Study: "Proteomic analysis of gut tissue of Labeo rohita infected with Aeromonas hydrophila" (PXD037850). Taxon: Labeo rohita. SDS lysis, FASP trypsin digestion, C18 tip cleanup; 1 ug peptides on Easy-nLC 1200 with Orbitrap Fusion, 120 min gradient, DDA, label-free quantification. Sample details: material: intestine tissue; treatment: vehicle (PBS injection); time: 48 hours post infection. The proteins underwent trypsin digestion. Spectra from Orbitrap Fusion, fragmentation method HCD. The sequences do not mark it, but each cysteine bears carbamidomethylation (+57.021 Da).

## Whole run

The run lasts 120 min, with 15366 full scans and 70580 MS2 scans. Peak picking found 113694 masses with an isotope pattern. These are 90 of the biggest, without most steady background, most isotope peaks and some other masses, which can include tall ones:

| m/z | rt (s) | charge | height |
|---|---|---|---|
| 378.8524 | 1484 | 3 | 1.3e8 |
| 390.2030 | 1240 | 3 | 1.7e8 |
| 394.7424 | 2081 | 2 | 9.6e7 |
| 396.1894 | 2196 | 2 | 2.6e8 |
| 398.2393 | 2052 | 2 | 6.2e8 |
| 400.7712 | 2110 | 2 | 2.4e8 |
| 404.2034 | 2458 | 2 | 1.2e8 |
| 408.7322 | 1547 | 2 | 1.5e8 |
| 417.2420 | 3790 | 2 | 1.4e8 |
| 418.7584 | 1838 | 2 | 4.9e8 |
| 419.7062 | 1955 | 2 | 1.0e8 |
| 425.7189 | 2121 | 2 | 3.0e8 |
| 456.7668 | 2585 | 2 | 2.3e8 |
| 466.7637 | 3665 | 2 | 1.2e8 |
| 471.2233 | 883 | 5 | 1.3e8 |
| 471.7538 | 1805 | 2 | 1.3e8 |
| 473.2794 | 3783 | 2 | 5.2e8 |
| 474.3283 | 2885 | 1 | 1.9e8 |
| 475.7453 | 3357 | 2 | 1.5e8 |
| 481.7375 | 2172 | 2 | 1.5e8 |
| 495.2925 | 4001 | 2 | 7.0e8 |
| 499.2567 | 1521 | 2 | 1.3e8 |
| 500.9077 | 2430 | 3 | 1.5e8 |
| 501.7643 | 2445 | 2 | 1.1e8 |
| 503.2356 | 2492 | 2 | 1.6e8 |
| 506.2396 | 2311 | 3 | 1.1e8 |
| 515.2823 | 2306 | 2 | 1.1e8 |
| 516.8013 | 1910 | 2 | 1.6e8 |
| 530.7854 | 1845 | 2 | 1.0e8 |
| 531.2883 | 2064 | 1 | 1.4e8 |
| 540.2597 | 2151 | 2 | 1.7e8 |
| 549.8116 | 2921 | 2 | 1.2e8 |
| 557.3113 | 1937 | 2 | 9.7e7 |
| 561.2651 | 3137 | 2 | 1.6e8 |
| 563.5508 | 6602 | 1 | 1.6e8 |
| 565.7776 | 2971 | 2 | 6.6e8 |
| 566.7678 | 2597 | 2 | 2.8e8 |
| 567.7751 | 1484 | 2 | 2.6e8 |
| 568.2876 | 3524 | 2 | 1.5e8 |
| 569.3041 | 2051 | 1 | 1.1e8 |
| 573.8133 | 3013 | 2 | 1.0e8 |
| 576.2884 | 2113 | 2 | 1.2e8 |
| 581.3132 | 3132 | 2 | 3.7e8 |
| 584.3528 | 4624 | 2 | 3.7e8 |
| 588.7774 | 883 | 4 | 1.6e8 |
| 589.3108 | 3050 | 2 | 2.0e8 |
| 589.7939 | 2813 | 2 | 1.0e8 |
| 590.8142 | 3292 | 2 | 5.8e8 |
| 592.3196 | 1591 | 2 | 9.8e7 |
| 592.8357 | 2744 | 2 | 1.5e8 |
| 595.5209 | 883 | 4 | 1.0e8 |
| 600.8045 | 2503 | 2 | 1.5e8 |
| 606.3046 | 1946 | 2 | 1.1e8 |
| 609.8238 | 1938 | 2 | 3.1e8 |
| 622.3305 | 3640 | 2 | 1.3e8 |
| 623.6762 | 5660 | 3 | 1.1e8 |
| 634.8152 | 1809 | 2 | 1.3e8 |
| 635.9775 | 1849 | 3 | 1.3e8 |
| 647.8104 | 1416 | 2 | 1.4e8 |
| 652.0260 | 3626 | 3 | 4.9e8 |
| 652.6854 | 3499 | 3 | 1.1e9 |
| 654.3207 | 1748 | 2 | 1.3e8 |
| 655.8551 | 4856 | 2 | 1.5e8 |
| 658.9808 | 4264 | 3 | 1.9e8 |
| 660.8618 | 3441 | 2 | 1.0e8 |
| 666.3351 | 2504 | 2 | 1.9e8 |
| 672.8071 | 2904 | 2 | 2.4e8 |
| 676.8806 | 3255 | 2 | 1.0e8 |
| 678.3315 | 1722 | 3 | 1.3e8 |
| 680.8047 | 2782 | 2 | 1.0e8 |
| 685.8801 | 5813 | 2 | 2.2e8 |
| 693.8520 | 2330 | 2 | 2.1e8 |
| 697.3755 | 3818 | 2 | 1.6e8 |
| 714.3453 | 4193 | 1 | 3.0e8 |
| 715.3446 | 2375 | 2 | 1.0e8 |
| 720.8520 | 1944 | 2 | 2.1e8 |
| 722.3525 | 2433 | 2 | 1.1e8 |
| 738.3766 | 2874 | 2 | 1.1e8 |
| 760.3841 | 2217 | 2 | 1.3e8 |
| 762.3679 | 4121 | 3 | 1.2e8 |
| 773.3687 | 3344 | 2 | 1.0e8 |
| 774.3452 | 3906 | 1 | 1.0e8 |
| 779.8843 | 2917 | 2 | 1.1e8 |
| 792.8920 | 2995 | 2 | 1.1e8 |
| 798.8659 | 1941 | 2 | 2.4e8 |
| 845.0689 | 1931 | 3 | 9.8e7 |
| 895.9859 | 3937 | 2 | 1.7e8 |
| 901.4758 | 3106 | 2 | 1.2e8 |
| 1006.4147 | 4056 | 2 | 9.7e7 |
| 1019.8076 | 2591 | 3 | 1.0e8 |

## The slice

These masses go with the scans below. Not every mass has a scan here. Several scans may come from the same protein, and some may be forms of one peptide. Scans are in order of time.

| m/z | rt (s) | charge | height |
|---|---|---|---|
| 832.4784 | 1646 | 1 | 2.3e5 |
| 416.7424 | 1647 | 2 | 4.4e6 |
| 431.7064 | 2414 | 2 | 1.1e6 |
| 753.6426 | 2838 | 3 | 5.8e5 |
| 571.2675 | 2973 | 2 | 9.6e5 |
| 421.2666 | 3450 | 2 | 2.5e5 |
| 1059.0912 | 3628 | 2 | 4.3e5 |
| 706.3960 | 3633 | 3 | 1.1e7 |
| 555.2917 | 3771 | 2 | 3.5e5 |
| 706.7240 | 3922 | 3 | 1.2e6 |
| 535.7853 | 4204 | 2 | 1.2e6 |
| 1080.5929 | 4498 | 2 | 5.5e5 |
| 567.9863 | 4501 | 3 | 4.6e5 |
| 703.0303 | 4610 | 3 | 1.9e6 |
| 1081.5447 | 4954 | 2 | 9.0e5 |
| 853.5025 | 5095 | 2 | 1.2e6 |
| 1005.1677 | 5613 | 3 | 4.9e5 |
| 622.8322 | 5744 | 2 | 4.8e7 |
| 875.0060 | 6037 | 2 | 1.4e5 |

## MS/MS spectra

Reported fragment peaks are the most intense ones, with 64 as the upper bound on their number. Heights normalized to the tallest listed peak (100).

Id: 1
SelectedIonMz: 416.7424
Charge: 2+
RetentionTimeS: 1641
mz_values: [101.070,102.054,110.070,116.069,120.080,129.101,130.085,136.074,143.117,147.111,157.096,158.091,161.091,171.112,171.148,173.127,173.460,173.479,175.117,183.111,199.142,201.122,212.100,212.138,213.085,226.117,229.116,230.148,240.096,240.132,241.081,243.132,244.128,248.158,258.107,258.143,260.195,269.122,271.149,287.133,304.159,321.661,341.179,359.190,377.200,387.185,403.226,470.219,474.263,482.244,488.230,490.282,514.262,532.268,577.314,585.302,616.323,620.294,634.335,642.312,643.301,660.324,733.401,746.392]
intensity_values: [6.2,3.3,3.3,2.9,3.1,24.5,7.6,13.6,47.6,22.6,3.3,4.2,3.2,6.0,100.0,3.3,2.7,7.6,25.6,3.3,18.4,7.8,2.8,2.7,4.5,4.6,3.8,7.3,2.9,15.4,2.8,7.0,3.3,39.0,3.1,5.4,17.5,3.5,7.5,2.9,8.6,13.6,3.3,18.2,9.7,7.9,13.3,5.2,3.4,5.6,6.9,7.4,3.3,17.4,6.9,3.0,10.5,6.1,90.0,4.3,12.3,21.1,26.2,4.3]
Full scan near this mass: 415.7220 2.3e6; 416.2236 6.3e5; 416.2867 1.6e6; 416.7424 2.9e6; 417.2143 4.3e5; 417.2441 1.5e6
Best match: VVGSLETK
Confidence: 0.99
Source protein: Non-selective voltage-gated ion channel VDAC2 (H4Q32_009021, A0ABQ8M445)
Labelled peaks: 171.148 a2, 634.335 y6, 248.158 y2, 733.401 y7, 129.101 y1-H2O, 147.111 y1, 199.142 b2, 359.190 y3-H2O, 240.132 int(GSL-H2O), 616.323 y6-H2O, 377.200 y3, 387.185 int(GSLE), 201.122 int(SL), 130.085 y1-NH3, 490.282 y4, 230.148 y2-H2O, 243.132 int(LE), 577.314 y5, 258.143 int(GSL), 226.117 int(VGS-H2O), 244.128 int(VGS), 157.096 int(VG), 102.054 E immonium, 173.127 int(SL-CO), 183.111 int(SL-H2O)

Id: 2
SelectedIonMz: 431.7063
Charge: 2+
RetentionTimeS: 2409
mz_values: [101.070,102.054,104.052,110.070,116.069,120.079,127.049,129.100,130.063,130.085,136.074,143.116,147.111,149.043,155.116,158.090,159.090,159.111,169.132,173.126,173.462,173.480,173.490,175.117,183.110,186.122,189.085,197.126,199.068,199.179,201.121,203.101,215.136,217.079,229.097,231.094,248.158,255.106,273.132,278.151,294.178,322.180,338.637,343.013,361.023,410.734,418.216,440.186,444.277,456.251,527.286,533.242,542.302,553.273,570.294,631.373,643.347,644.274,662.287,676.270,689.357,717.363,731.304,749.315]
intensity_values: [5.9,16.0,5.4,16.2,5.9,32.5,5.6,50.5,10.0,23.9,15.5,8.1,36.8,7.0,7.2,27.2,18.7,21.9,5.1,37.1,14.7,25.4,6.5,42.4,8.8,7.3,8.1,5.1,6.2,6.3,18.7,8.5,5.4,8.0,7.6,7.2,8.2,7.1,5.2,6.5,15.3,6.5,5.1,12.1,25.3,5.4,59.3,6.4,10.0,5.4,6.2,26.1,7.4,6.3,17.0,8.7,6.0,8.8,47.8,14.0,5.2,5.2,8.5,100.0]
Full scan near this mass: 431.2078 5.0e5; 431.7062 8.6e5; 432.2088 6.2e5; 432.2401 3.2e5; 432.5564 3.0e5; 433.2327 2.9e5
Best match: LSEDGWR
Confidence: 0.99
Source protein: Alpha-galactosidase (H4Q32_022010, A0ABQ8MS48)
Labelled peaks: 749.315 y6, 418.216 y3, 662.287 y5, 175.117 y1, 173.126 a2, 158.090 y1-NH3, 533.242 y4, 159.090 W immonium, 201.121 b2, 102.054 E immonium, 183.110 b2-H2O, 644.274 y5-H2O, 731.304 y6-H2O, 189.085 int(SE-CO), 217.079 int(SE), 199.068 int(SE-H2O)

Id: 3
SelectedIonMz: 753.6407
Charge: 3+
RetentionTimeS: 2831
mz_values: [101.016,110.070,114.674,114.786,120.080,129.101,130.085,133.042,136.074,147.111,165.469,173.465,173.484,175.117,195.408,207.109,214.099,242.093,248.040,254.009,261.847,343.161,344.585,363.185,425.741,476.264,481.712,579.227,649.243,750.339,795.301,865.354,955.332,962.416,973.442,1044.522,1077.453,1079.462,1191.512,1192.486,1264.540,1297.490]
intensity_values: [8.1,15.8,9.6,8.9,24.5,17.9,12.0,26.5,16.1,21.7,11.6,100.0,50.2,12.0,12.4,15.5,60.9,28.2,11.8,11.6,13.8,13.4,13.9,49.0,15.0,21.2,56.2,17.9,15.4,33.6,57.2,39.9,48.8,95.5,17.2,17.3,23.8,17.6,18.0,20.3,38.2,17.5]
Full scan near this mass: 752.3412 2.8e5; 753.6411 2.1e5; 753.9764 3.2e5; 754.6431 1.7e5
Best match: FRCDTDCLNDPDNCISEK
Confidence: 0.99
Source protein: Alpha-galactosidase (H4Q32_022010, A0ABQ8MS48)
Labelled peaks: 962.416 y8, 795.301 b6, 481.712 y8 2+, 363.185 y3, 955.332 b7, 865.354 y7, 750.339 y6, 133.042 C(cam) immonium, 120.080 F immonium, 1077.453 y9, 147.111 y1, 476.264 y4, 579.227 b4, 129.101 y1-H2O, 1297.490 b10, 649.243 b10 2+, 343.161 int(LND), 130.085 y1-NH3

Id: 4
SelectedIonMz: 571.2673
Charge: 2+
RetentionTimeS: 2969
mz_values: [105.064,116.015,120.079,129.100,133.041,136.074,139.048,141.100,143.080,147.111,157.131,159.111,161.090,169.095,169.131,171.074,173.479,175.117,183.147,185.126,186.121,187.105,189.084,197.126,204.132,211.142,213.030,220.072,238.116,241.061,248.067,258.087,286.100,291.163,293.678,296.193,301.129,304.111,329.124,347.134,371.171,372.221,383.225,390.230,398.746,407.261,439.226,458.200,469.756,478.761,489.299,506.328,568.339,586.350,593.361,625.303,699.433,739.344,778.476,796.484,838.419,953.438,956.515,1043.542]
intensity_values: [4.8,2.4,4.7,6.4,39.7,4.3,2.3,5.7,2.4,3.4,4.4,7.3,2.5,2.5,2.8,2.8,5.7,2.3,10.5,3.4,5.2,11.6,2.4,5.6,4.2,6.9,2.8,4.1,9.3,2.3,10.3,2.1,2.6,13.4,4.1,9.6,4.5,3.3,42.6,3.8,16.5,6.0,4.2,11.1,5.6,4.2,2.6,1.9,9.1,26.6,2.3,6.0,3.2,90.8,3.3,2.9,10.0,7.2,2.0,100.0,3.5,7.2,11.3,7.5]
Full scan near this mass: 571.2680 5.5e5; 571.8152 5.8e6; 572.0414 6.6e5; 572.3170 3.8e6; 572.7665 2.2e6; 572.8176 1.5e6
Best match: STDVNWYTR
Confidence: 0.90
Source protein: Ubiquinone biosynthesis protein (H4Q32_018553, A0ABQ8LFD2)
Labelled peaks: 739.344 y5, 953.438 y7, 136.074 Y immonium, 838.419 y6, 304.111 b3, 625.303 y4, 171.074 b2-H2O, 286.100 b3-H2O, 439.226 y3, 161.090 a2, 189.084 b2, 175.117 y1
Further peaks fit a co-eluting peptide: VSCPIPVVSGK, 2+, precursor 571.82. Ions: 147.111 y1, 187.105 b2, 204.132 y2, 291.163 y3, 347.134 b3, 390.230 y4, 489.299 y5, 586.350 y6, 699.433 y7, 796.484 y8, 956.515 y9, 1043.542 y10

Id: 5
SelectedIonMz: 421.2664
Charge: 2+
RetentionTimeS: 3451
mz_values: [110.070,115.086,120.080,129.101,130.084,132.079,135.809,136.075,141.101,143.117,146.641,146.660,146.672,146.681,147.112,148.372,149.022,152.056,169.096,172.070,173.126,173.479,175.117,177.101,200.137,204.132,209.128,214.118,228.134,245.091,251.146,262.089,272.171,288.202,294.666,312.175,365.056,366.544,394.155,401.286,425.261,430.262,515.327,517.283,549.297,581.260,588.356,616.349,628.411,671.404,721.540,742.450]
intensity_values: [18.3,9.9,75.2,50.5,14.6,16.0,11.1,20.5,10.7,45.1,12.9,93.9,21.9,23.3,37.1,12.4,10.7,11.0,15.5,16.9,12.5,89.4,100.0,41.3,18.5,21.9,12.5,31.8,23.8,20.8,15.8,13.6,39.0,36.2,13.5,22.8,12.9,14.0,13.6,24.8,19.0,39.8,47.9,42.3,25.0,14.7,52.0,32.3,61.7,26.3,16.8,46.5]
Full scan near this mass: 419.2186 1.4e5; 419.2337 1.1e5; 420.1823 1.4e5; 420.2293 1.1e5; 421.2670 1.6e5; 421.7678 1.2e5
Best match: VNLNILR
Confidence: 0.99
Source protein: Vacuolar protein sorting-associated protein 33A (H4Q32_002222, A0ABQ8MMM9)
Labelled peaks: 175.117 y1, 628.411 y5, 515.327 y4, 742.450 y6, 288.202 y2, 214.118 b2, 401.286 y3

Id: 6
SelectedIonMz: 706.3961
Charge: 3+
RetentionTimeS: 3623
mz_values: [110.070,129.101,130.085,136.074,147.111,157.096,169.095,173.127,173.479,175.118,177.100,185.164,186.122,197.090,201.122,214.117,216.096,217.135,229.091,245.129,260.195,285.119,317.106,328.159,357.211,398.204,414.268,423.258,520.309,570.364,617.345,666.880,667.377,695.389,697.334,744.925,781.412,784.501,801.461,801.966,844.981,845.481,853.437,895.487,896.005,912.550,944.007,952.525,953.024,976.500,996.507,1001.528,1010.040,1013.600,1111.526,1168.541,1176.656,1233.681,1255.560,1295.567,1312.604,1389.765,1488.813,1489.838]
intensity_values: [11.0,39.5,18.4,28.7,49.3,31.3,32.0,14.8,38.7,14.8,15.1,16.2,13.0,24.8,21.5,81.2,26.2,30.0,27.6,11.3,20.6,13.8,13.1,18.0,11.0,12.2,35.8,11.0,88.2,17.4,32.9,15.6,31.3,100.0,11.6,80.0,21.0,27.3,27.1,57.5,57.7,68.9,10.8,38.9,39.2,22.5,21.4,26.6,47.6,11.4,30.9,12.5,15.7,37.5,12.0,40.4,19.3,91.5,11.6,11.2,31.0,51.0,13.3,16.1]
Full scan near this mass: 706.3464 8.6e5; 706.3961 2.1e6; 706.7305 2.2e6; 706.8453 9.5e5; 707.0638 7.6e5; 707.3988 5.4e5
Best match: VNNTSLVGVGYTQTLRPGIK
Confidence: 0.99
Source protein: Non-selective voltage-gated ion channel VDAC2 (H4Q32_009021, A0ABQ8M445)
Labelled peaks: 695.389 y13 2+, 1233.681 y11, 214.117 b2, 744.925 y14 2+, 845.481 y16 2+ M+1, 844.981 y16 2+, 1389.765 y13, 147.111 y1, 953.024 y18 2+ M+1, 129.101 y1-H2O, 1013.600 y9, 414.268 y4, 617.345 y11 2+, 136.074 Y immonium, 229.091 int(NN), 784.501 y7, 801.461 y15 2+, 952.525 y18 2+, 216.096 int(NT), 197.090 b2-NH3, 912.550 y8, 201.122 int(SL), 944.007 y18-NH3 2+, 260.195 y2, 1176.656 y10, 130.085 y1-NH3, 328.159 b3, 570.364 y5, 666.880 y12 2+, 173.127 int(SL-CO), 186.122 a2, 357.211 int(SLVG)
Further peaks fit a co-eluting peptide: VGSGDTNNFPYLK, 2+, precursor 706.35. Ions: 157.096 b2, 423.258 y3, 520.309 y4, 667.377 y5, 781.412 y6, 996.507 y8, 1111.526 y9, 1312.604 y12

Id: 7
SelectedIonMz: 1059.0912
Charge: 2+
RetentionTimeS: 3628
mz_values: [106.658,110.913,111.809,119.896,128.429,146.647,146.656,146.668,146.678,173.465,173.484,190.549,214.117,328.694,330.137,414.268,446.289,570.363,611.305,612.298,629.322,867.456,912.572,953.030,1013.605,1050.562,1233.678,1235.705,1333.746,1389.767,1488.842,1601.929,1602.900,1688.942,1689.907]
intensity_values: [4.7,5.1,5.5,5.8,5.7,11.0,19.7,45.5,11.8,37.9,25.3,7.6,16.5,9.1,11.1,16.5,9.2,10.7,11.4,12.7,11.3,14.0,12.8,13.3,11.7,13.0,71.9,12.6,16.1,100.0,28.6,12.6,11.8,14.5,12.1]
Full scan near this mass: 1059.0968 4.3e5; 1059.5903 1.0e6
Same neutral mass as scan 6, at another charge and at about the same time. Recurring here: scan 6's b2, y4, y5, y9, y11 and y13.
Best match: VNNTSLVGVGYTQTLRPGIK
Confidence: 0.99
Source protein: Non-selective voltage-gated ion channel VDAC2 (H4Q32_009021, A0ABQ8M445)
Labelled peaks: 1389.767 y13, 1233.678 y11, 1488.842 y14, 214.117 b2, 414.268 y4, 1688.942 y16, 867.456 b9-NH3, 1050.562 precursor-NH3 2+, 612.298 b6-NH3, 1601.929 y15, 1013.605 y9, 611.305 b6-H2O, 629.322 b6, 330.137 int(NNT), 570.363 y5

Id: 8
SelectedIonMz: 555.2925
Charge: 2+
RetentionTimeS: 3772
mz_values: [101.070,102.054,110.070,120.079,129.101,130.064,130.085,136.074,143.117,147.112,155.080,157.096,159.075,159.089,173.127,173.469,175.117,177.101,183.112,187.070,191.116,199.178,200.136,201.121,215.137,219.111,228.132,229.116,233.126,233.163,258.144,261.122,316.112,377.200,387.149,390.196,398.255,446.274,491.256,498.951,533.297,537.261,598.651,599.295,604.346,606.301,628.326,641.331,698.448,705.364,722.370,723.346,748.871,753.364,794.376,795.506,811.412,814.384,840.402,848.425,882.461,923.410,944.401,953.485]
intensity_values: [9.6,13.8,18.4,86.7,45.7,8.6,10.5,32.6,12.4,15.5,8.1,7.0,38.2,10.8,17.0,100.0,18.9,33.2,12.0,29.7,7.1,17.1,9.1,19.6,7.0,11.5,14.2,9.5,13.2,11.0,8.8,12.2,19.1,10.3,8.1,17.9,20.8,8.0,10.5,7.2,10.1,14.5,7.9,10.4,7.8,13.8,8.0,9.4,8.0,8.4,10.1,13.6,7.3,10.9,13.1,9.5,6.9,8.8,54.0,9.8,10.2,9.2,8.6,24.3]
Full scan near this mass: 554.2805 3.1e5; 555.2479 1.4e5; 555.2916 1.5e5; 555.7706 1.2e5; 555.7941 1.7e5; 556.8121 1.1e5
Best match: GVISFCTGIR
Confidence: 0.99
Source protein: 26S proteasome non-ATPase regulatory subunit 4 (ROHU_033129, A0A498LFZ8)
Labelled peaks: 120.079 F immonium, 840.402 y7, 129.101 a2, 953.485 y8, 175.117 y1, 606.301 y5, 753.364 y6, 446.274 y4, 157.096 b2

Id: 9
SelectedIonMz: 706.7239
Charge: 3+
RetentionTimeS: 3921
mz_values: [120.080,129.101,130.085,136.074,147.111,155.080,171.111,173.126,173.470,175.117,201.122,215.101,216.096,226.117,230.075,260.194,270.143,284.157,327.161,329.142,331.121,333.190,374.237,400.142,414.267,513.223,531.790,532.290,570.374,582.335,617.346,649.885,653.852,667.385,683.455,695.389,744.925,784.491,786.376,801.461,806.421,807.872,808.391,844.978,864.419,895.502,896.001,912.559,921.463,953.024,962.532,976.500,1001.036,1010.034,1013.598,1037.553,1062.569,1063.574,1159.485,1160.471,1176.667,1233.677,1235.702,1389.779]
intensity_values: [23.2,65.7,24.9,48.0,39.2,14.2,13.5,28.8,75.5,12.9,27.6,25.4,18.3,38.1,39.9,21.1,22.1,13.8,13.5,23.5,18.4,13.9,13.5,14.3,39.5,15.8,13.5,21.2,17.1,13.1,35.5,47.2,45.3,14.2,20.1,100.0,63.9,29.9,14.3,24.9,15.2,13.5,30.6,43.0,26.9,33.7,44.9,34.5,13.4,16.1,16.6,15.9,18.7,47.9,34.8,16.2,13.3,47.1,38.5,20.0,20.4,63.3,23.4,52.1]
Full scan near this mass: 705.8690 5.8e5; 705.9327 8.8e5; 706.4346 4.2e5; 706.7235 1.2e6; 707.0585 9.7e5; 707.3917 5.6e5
Relative to scan 7, this peptide measures about 0.98 Da heavier. Shared peaks include scan 7's y4, y5, y9, y11 and y13. Shifted by that mass: scan 7's b2 to 215.101.
Best match: VN[Deamidated]NTSLVGVGYTQTLRPGIK
Confidence: 0.90
Alternative assignments: VNN[Deamidated]TSLVGVGYTQTLRPGIK [0.05]
Same sequence; the site is what is uncertain.
Source protein: Non-selective voltage-gated ion channel VDAC2 (H4Q32_009021, A0ABQ8M445)
Labelled peaks for the leading candidate: 695.389 y13 2+, 129.101 y1-H2O, 744.925 y14 2+, 1233.677 y11, 1389.779 y13, 136.074 Y immonium, 1010.034 y19 2+, 896.001 y17 2+ M+1, 844.978 y16 2+, 230.075 int(N[Deamidated]N), 414.267 y4, 147.111 y1, 617.346 y11 2+, 1013.598 y9, 912.559 y8, 895.502 y17 2+, 784.491 y7, 173.126 int(SL-CO), 201.122 int(SL), 215.101 b2, 130.085 y1-NH3, 801.461 y15 2+, 329.142 b3, 260.194 y2, 1176.667 y10, 683.455 y6, 1001.036 y19-H2O 2+, 331.121 int(N[Deamidated]NT), 216.096 int(NT), 570.374 y5, 155.080 int(PG), 171.111 int(GI), 921.463 b18-NH3 2+

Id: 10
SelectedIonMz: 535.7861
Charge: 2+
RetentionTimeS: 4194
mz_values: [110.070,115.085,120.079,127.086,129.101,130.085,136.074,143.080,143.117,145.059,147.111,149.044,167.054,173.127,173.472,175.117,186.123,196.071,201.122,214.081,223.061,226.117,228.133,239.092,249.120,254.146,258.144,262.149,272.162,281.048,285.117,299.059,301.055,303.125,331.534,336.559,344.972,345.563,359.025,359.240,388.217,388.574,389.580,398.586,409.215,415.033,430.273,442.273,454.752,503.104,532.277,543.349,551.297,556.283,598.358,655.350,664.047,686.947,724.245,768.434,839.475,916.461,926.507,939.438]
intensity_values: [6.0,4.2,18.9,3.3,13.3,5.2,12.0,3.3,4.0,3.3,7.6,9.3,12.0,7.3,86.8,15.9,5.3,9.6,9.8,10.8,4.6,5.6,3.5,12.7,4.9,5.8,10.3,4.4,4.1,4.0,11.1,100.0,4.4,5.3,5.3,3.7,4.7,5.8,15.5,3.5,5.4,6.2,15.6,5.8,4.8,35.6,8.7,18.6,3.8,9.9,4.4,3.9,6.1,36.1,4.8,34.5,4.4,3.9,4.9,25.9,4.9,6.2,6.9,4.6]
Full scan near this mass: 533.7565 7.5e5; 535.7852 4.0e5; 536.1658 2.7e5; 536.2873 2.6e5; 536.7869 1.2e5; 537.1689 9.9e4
Best match: GSSALVFFSR
Confidence: 0.99
Source protein: Alpha-galactosidase (H4Q32_022010, A0ABQ8MS48)
Labelled peaks: 556.283 y4, 655.350 y5, 768.434 y6, 120.079 F immonium, 175.117 y1, 285.117 b4-H2O, 214.081 b3-H2O, 926.507 y8, 303.125 b4, 839.475 y7, 409.215 y3, 262.149 y2, 454.752 y8-H2O 2+, 145.059 b2

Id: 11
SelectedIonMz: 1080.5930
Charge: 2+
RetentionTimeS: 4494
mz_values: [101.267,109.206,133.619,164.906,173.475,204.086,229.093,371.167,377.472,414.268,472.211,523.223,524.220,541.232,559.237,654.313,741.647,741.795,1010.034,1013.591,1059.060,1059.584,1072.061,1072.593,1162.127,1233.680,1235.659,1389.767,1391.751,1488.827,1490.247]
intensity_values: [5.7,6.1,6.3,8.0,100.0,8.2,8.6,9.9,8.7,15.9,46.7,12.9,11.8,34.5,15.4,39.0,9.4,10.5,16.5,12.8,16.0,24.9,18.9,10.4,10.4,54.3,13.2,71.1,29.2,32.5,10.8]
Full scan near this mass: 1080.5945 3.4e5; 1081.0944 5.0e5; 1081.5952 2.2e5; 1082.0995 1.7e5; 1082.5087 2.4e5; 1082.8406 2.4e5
Best match: [Carbamyl]-VNNTSLVGVGYTQTLRPGIK
Confidence: 0.40
Source protein: Non-selective voltage-gated ion channel VDAC2 (H4Q32_009021, A0ABQ8M445), if the peptide is right
Labelled peaks: 1389.767 y13, 1233.680 y11, 472.211 b4, 654.313 b6-H2O, 541.232 b5-H2O, 1488.827 y14, 1072.061 precursor-NH3 2+, 414.268 y4, 559.237 b5, 1013.591 y9, 371.167 b3

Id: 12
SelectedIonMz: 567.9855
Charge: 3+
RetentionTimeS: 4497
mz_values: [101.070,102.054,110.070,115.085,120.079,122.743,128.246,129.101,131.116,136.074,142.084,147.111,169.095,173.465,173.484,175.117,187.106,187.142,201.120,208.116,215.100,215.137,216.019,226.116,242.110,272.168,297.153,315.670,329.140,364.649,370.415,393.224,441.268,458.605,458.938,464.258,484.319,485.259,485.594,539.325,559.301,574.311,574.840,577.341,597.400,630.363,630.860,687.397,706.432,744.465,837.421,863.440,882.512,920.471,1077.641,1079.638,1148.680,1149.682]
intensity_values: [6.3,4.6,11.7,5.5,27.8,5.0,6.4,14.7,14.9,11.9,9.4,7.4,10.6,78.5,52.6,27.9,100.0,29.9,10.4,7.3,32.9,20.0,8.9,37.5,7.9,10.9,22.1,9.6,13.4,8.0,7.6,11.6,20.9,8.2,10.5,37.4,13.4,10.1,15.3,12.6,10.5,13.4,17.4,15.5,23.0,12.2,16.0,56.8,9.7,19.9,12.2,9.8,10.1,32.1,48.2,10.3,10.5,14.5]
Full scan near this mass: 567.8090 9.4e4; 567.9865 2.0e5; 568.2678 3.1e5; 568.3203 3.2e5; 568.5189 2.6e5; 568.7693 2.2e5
Best match: DVNPQAPVHFLVIPR
Confidence: 0.99
Source protein: long-chain-fatty-acid--CoA ligase (ROHU_036734, A0A498N1M6)
Labelled peaks: 187.106 a2, 687.397 y12 2+, 1077.641 y9, 226.116 int(PQ), 215.100 b2, 175.117 y1, 120.079 F immonium, 597.400 y5, 297.153 int(PQA), 441.268 y7 2+, 744.465 y6, 574.840 y10 2+, 630.860 y11-NH3 2+ M+1, 1149.682 y10 M+1, 484.319 y4, 329.140 b3, 539.325 y9 2+, 630.363 y11-NH3 2+, 110.070 H immonium, 272.168 y2, 169.095 int(AP), 1148.680 y10, 101.070 Q immonium

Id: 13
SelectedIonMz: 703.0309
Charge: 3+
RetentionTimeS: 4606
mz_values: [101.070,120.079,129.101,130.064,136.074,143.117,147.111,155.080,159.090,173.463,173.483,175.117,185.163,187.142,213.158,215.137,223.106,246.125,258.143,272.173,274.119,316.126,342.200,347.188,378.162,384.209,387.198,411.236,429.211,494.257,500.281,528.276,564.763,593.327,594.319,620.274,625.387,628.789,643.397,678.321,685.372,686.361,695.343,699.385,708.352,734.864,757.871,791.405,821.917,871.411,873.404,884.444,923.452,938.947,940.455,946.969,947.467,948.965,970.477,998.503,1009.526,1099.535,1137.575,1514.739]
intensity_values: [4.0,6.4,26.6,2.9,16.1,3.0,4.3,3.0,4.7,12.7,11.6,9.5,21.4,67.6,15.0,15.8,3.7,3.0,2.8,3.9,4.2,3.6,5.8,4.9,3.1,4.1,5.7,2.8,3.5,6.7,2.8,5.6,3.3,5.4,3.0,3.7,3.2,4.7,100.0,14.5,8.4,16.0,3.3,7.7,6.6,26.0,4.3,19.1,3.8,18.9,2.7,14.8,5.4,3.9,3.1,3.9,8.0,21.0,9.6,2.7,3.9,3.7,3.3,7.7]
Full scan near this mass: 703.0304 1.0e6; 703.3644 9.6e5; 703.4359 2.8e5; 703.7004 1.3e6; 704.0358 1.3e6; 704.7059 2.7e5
Best match: TLSYKPGVYQVYDVFAEK
Confidence: 0.99
Source protein: Alpha-galactosidase (H4Q32_022010, A0ABQ8MS48)
Labelled peaks: 187.142 a2, 129.101 y1-H2O, 871.411 y7, 136.074 Y immonium, 215.137 b2, 970.477 y8, 947.467 y16 2+ M+1, 1514.739 b13, 494.257 y4, 708.352 y6, 120.079 F immonium, 593.327 b5, 347.188 y3, 757.871 b13 2+, 147.111 y1, 101.070 Q immonium, 1009.526 b9, 946.969 y16 2+, 821.917 y14 2+, 1137.575 b10, 378.162 int(VYD), 258.143 y2-H2O

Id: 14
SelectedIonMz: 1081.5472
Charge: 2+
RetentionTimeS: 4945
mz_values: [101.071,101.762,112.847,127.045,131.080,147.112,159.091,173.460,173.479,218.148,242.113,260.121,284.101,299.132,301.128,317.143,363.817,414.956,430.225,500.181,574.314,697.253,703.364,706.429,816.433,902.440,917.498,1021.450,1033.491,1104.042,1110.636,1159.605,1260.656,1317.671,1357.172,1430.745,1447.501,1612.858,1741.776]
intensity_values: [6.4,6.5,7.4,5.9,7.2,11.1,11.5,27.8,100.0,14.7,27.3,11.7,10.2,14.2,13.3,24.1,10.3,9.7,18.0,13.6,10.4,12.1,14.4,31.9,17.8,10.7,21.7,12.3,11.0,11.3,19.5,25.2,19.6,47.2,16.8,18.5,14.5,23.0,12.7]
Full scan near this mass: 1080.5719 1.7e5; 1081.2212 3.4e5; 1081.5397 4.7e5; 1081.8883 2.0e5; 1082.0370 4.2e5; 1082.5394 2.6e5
Best match: WNTDNTLGTEITIEDQIAK
Confidence: 0.75
Alternative assignments: WNTDNTLGTEITLEDQLAK [0.10]
These differ only by I and L, which have the same mass.
Source protein: Non-selective voltage-gated ion channel VDAC2 (H4Q32_009021, A0ABQ8M445)
Labelled peaks for the leading candidate: 1317.671 y12, 1159.605 y10, 917.498 y8, 1260.656 y11, 1430.745 y13, 816.433 y7, 218.148 y2, 703.364 y6, 500.181 b4-NH3, 301.128 b2, 159.091 W immonium, 147.112 y1, 574.314 y5, 284.101 b2-NH3, 101.071 Q immonium

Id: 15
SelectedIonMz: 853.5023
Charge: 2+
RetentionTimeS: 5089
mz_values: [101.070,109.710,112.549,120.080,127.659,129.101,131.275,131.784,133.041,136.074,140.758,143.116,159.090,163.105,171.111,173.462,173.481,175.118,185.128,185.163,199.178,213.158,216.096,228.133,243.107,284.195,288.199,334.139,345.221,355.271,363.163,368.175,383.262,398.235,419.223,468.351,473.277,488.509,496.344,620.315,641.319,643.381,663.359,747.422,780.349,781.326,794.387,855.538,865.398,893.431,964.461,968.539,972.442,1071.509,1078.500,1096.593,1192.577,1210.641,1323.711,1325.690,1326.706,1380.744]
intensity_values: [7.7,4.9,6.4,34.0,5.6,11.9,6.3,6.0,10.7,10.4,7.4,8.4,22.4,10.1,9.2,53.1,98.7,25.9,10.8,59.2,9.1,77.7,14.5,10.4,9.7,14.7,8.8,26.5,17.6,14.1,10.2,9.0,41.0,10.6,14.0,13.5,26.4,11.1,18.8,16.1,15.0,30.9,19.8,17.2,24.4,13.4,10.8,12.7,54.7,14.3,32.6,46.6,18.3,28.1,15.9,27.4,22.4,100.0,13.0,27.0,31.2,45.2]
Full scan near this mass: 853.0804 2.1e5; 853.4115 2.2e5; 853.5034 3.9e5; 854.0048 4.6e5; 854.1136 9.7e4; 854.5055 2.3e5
Best match: IVIGINQDPLGIQGIR
Confidence: 0.99
Source protein: Alpha-galactosidase (H4Q32_022010, A0ABQ8MS48)
Labelled peaks: 1210.641 y11, 213.158 b2, 185.163 a2, 968.539 y9, 1380.744 y13, 383.262 b4, 643.381 y6, 1096.593 y10, 473.277 y4, 175.118 y1, 496.344 b5, 345.221 y3, 747.422 y14 2+, 284.195 int(IGI), 468.351 a5, 1323.711 y12, 398.235 int(IGIN), 288.199 y2, 101.070 Q immonium

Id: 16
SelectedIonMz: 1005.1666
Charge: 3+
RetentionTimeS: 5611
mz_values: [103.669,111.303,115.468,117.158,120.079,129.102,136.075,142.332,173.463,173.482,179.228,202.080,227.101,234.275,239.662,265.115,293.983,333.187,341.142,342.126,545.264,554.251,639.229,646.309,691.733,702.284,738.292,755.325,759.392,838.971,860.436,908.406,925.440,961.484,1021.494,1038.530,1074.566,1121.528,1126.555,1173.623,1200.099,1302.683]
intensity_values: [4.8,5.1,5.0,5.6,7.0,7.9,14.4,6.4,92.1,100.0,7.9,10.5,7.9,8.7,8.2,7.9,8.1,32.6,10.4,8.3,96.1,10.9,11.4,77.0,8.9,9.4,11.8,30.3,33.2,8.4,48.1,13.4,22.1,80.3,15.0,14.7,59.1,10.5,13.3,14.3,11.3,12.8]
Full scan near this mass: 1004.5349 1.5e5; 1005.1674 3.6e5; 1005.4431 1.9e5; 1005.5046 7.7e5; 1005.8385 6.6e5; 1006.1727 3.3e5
Best match: SNPENNVGLITLANNCEVLTTLTPDTGR
Confidence: 0.90
Source protein: 26S proteasome non-ATPase regulatory subunit 4 (ROHU_033129, A0A498LFZ8)
Labelled peaks: 545.264 y5, 961.484 y9, 646.309 y6, 1074.566 y10, 860.436 y8, 759.392 y7, 333.187 y3, 755.325 b7, 925.440 b9, 1021.494 b10-NH3, 1173.623 y11, 908.406 b9-NH3, 1302.683 y12, 738.292 b7-NH3, 639.229 b6-NH3, 554.251 int(PENNV), 202.080 b2, 341.142 int(NPE), 227.101 int(PE)

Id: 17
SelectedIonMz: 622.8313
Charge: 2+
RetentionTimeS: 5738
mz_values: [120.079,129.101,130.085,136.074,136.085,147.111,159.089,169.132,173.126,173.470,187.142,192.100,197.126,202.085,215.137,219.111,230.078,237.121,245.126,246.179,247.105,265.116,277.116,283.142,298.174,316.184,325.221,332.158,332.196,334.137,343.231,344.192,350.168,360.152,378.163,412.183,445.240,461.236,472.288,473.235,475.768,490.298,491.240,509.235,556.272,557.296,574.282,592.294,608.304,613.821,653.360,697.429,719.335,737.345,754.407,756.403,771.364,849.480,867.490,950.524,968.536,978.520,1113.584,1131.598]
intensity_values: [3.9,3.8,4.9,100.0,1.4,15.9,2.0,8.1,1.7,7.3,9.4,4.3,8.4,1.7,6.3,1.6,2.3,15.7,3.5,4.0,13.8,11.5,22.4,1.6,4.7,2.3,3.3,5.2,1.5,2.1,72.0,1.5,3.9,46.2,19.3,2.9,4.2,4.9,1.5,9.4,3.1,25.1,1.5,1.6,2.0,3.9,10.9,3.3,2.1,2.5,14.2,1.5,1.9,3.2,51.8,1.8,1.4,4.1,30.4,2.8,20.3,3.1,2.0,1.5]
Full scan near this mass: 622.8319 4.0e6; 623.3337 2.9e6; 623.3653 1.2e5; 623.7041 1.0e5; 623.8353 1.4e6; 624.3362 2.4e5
Best match: no confident match

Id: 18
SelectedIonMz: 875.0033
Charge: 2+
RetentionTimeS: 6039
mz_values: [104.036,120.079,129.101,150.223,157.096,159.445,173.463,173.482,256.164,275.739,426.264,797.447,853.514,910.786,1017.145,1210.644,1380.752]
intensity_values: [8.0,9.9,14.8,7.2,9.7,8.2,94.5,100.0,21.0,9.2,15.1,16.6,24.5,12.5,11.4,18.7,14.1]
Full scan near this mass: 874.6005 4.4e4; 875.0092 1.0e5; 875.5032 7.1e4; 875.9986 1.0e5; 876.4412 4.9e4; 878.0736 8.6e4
Best match: [Carbamyl]-IVIGINQDPLGIQGIR
Confidence: 0.40
Source protein: Alpha-galactosidase (H4Q32_022010, A0ABQ8MS48), if the peptide is right
Labelled peaks: 853.514 y8, 256.164 b2, 1210.644 y11, 426.264 b4, 129.101 a1, 1380.752 y13, 157.096 b1

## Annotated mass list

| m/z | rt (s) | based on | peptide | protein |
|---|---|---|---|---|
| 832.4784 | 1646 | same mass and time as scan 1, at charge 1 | VVGSLETK | Non-selective voltage-gated ion channel VDAC2 (A0ABQ8M445) |
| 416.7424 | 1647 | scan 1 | VVGSLETK | Non-selective voltage-gated ion channel VDAC2 (A0ABQ8M445) |
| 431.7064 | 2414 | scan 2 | LSEDGWR | Alpha-galactosidase (A0ABQ8MS48) |
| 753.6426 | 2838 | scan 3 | FRCDTDCLNDPDNCISEK | Alpha-galactosidase (A0ABQ8MS48) |
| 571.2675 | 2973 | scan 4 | STDVNWYTR | Ubiquinone biosynthesis protein (A0ABQ8LFD2) |
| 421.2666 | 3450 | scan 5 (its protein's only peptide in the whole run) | VNLNILR | Vacuolar protein sorting-associated protein 33A (A0ABQ8MMM9) (rests on one peptide) |
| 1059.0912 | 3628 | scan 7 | VNNTSLVGVGYTQTLRPGIK | Non-selective voltage-gated ion channel VDAC2 (A0ABQ8M445) |
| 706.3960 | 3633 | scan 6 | VNNTSLVGVGYTQTLRPGIK | Non-selective voltage-gated ion channel VDAC2 (A0ABQ8M445) |
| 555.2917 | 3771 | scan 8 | GVISFCTGIR | 26S proteasome non-ATPase regulatory subunit 4 (A0A498LFZ8) |
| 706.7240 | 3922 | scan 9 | VN[Deamidated]NTSLVGVGYTQTLRPGIK (site uncertain) | Non-selective voltage-gated ion channel VDAC2 (A0ABQ8M445) |
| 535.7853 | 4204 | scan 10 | GSSALVFFSR | Alpha-galactosidase (A0ABQ8MS48) |
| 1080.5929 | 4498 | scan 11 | [Carbamyl]-VNNTSLVGVGYTQTLRPGIK (only a guess) | Non-selective voltage-gated ion channel VDAC2 (A0ABQ8M445), if the peptide is right |
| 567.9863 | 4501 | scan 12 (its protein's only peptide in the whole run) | DVNPQAPVHFLVIPR | long-chain-fatty-acid--CoA ligase (A0A498N1M6) (rests on one peptide) |
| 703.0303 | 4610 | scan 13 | TLSYKPGVYQVYDVFAEK | Alpha-galactosidase (A0ABQ8MS48) |
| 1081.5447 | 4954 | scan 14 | WNTDNTLGTEITIEDQIAK (I or L uncertain) | Non-selective voltage-gated ion channel VDAC2 (A0ABQ8M445) |
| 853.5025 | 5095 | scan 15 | IVIGINQDPLGIQGIR | Alpha-galactosidase (A0ABQ8MS48) |
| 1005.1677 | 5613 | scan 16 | SNPENNVGLITLANNCEVLTTLTPDTGR | 26S proteasome non-ATPase regulatory subunit 4 (A0A498LFZ8) |
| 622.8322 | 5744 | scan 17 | unknown | - |
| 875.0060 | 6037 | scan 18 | [Carbamyl]-IVIGINQDPLGIQGIR (only a guess) | Alpha-galactosidase (A0ABQ8MS48), if the peptide is right |

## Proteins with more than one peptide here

- Scans 1, 6, 7, 9 and 14: 3 peptides of Non-selective voltage-gated ion channel VDAC2 (H4Q32_009021, A0ABQ8M445). These scans cover residues 54-61, 75-93 and 237-256 of its 283 residues. Scan 11 may belong here too.
- Scans 2, 3, 10, 13 and 15: 5 peptides of Alpha-galactosidase (H4Q32_022010, A0ABQ8MS48). These scans cover residues 37-54, 63-69, 303-318, 336-345 and 359-376 of its 438 residues. Scan 18 may belong here too.
- Scans 8 and 16: 2 peptides of 26S proteasome non-ATPase regulatory subunit 4 (ROHU_033129, A0A498LFZ8). These scans cover residues 924-951 and 963-972 of its 1252 residues.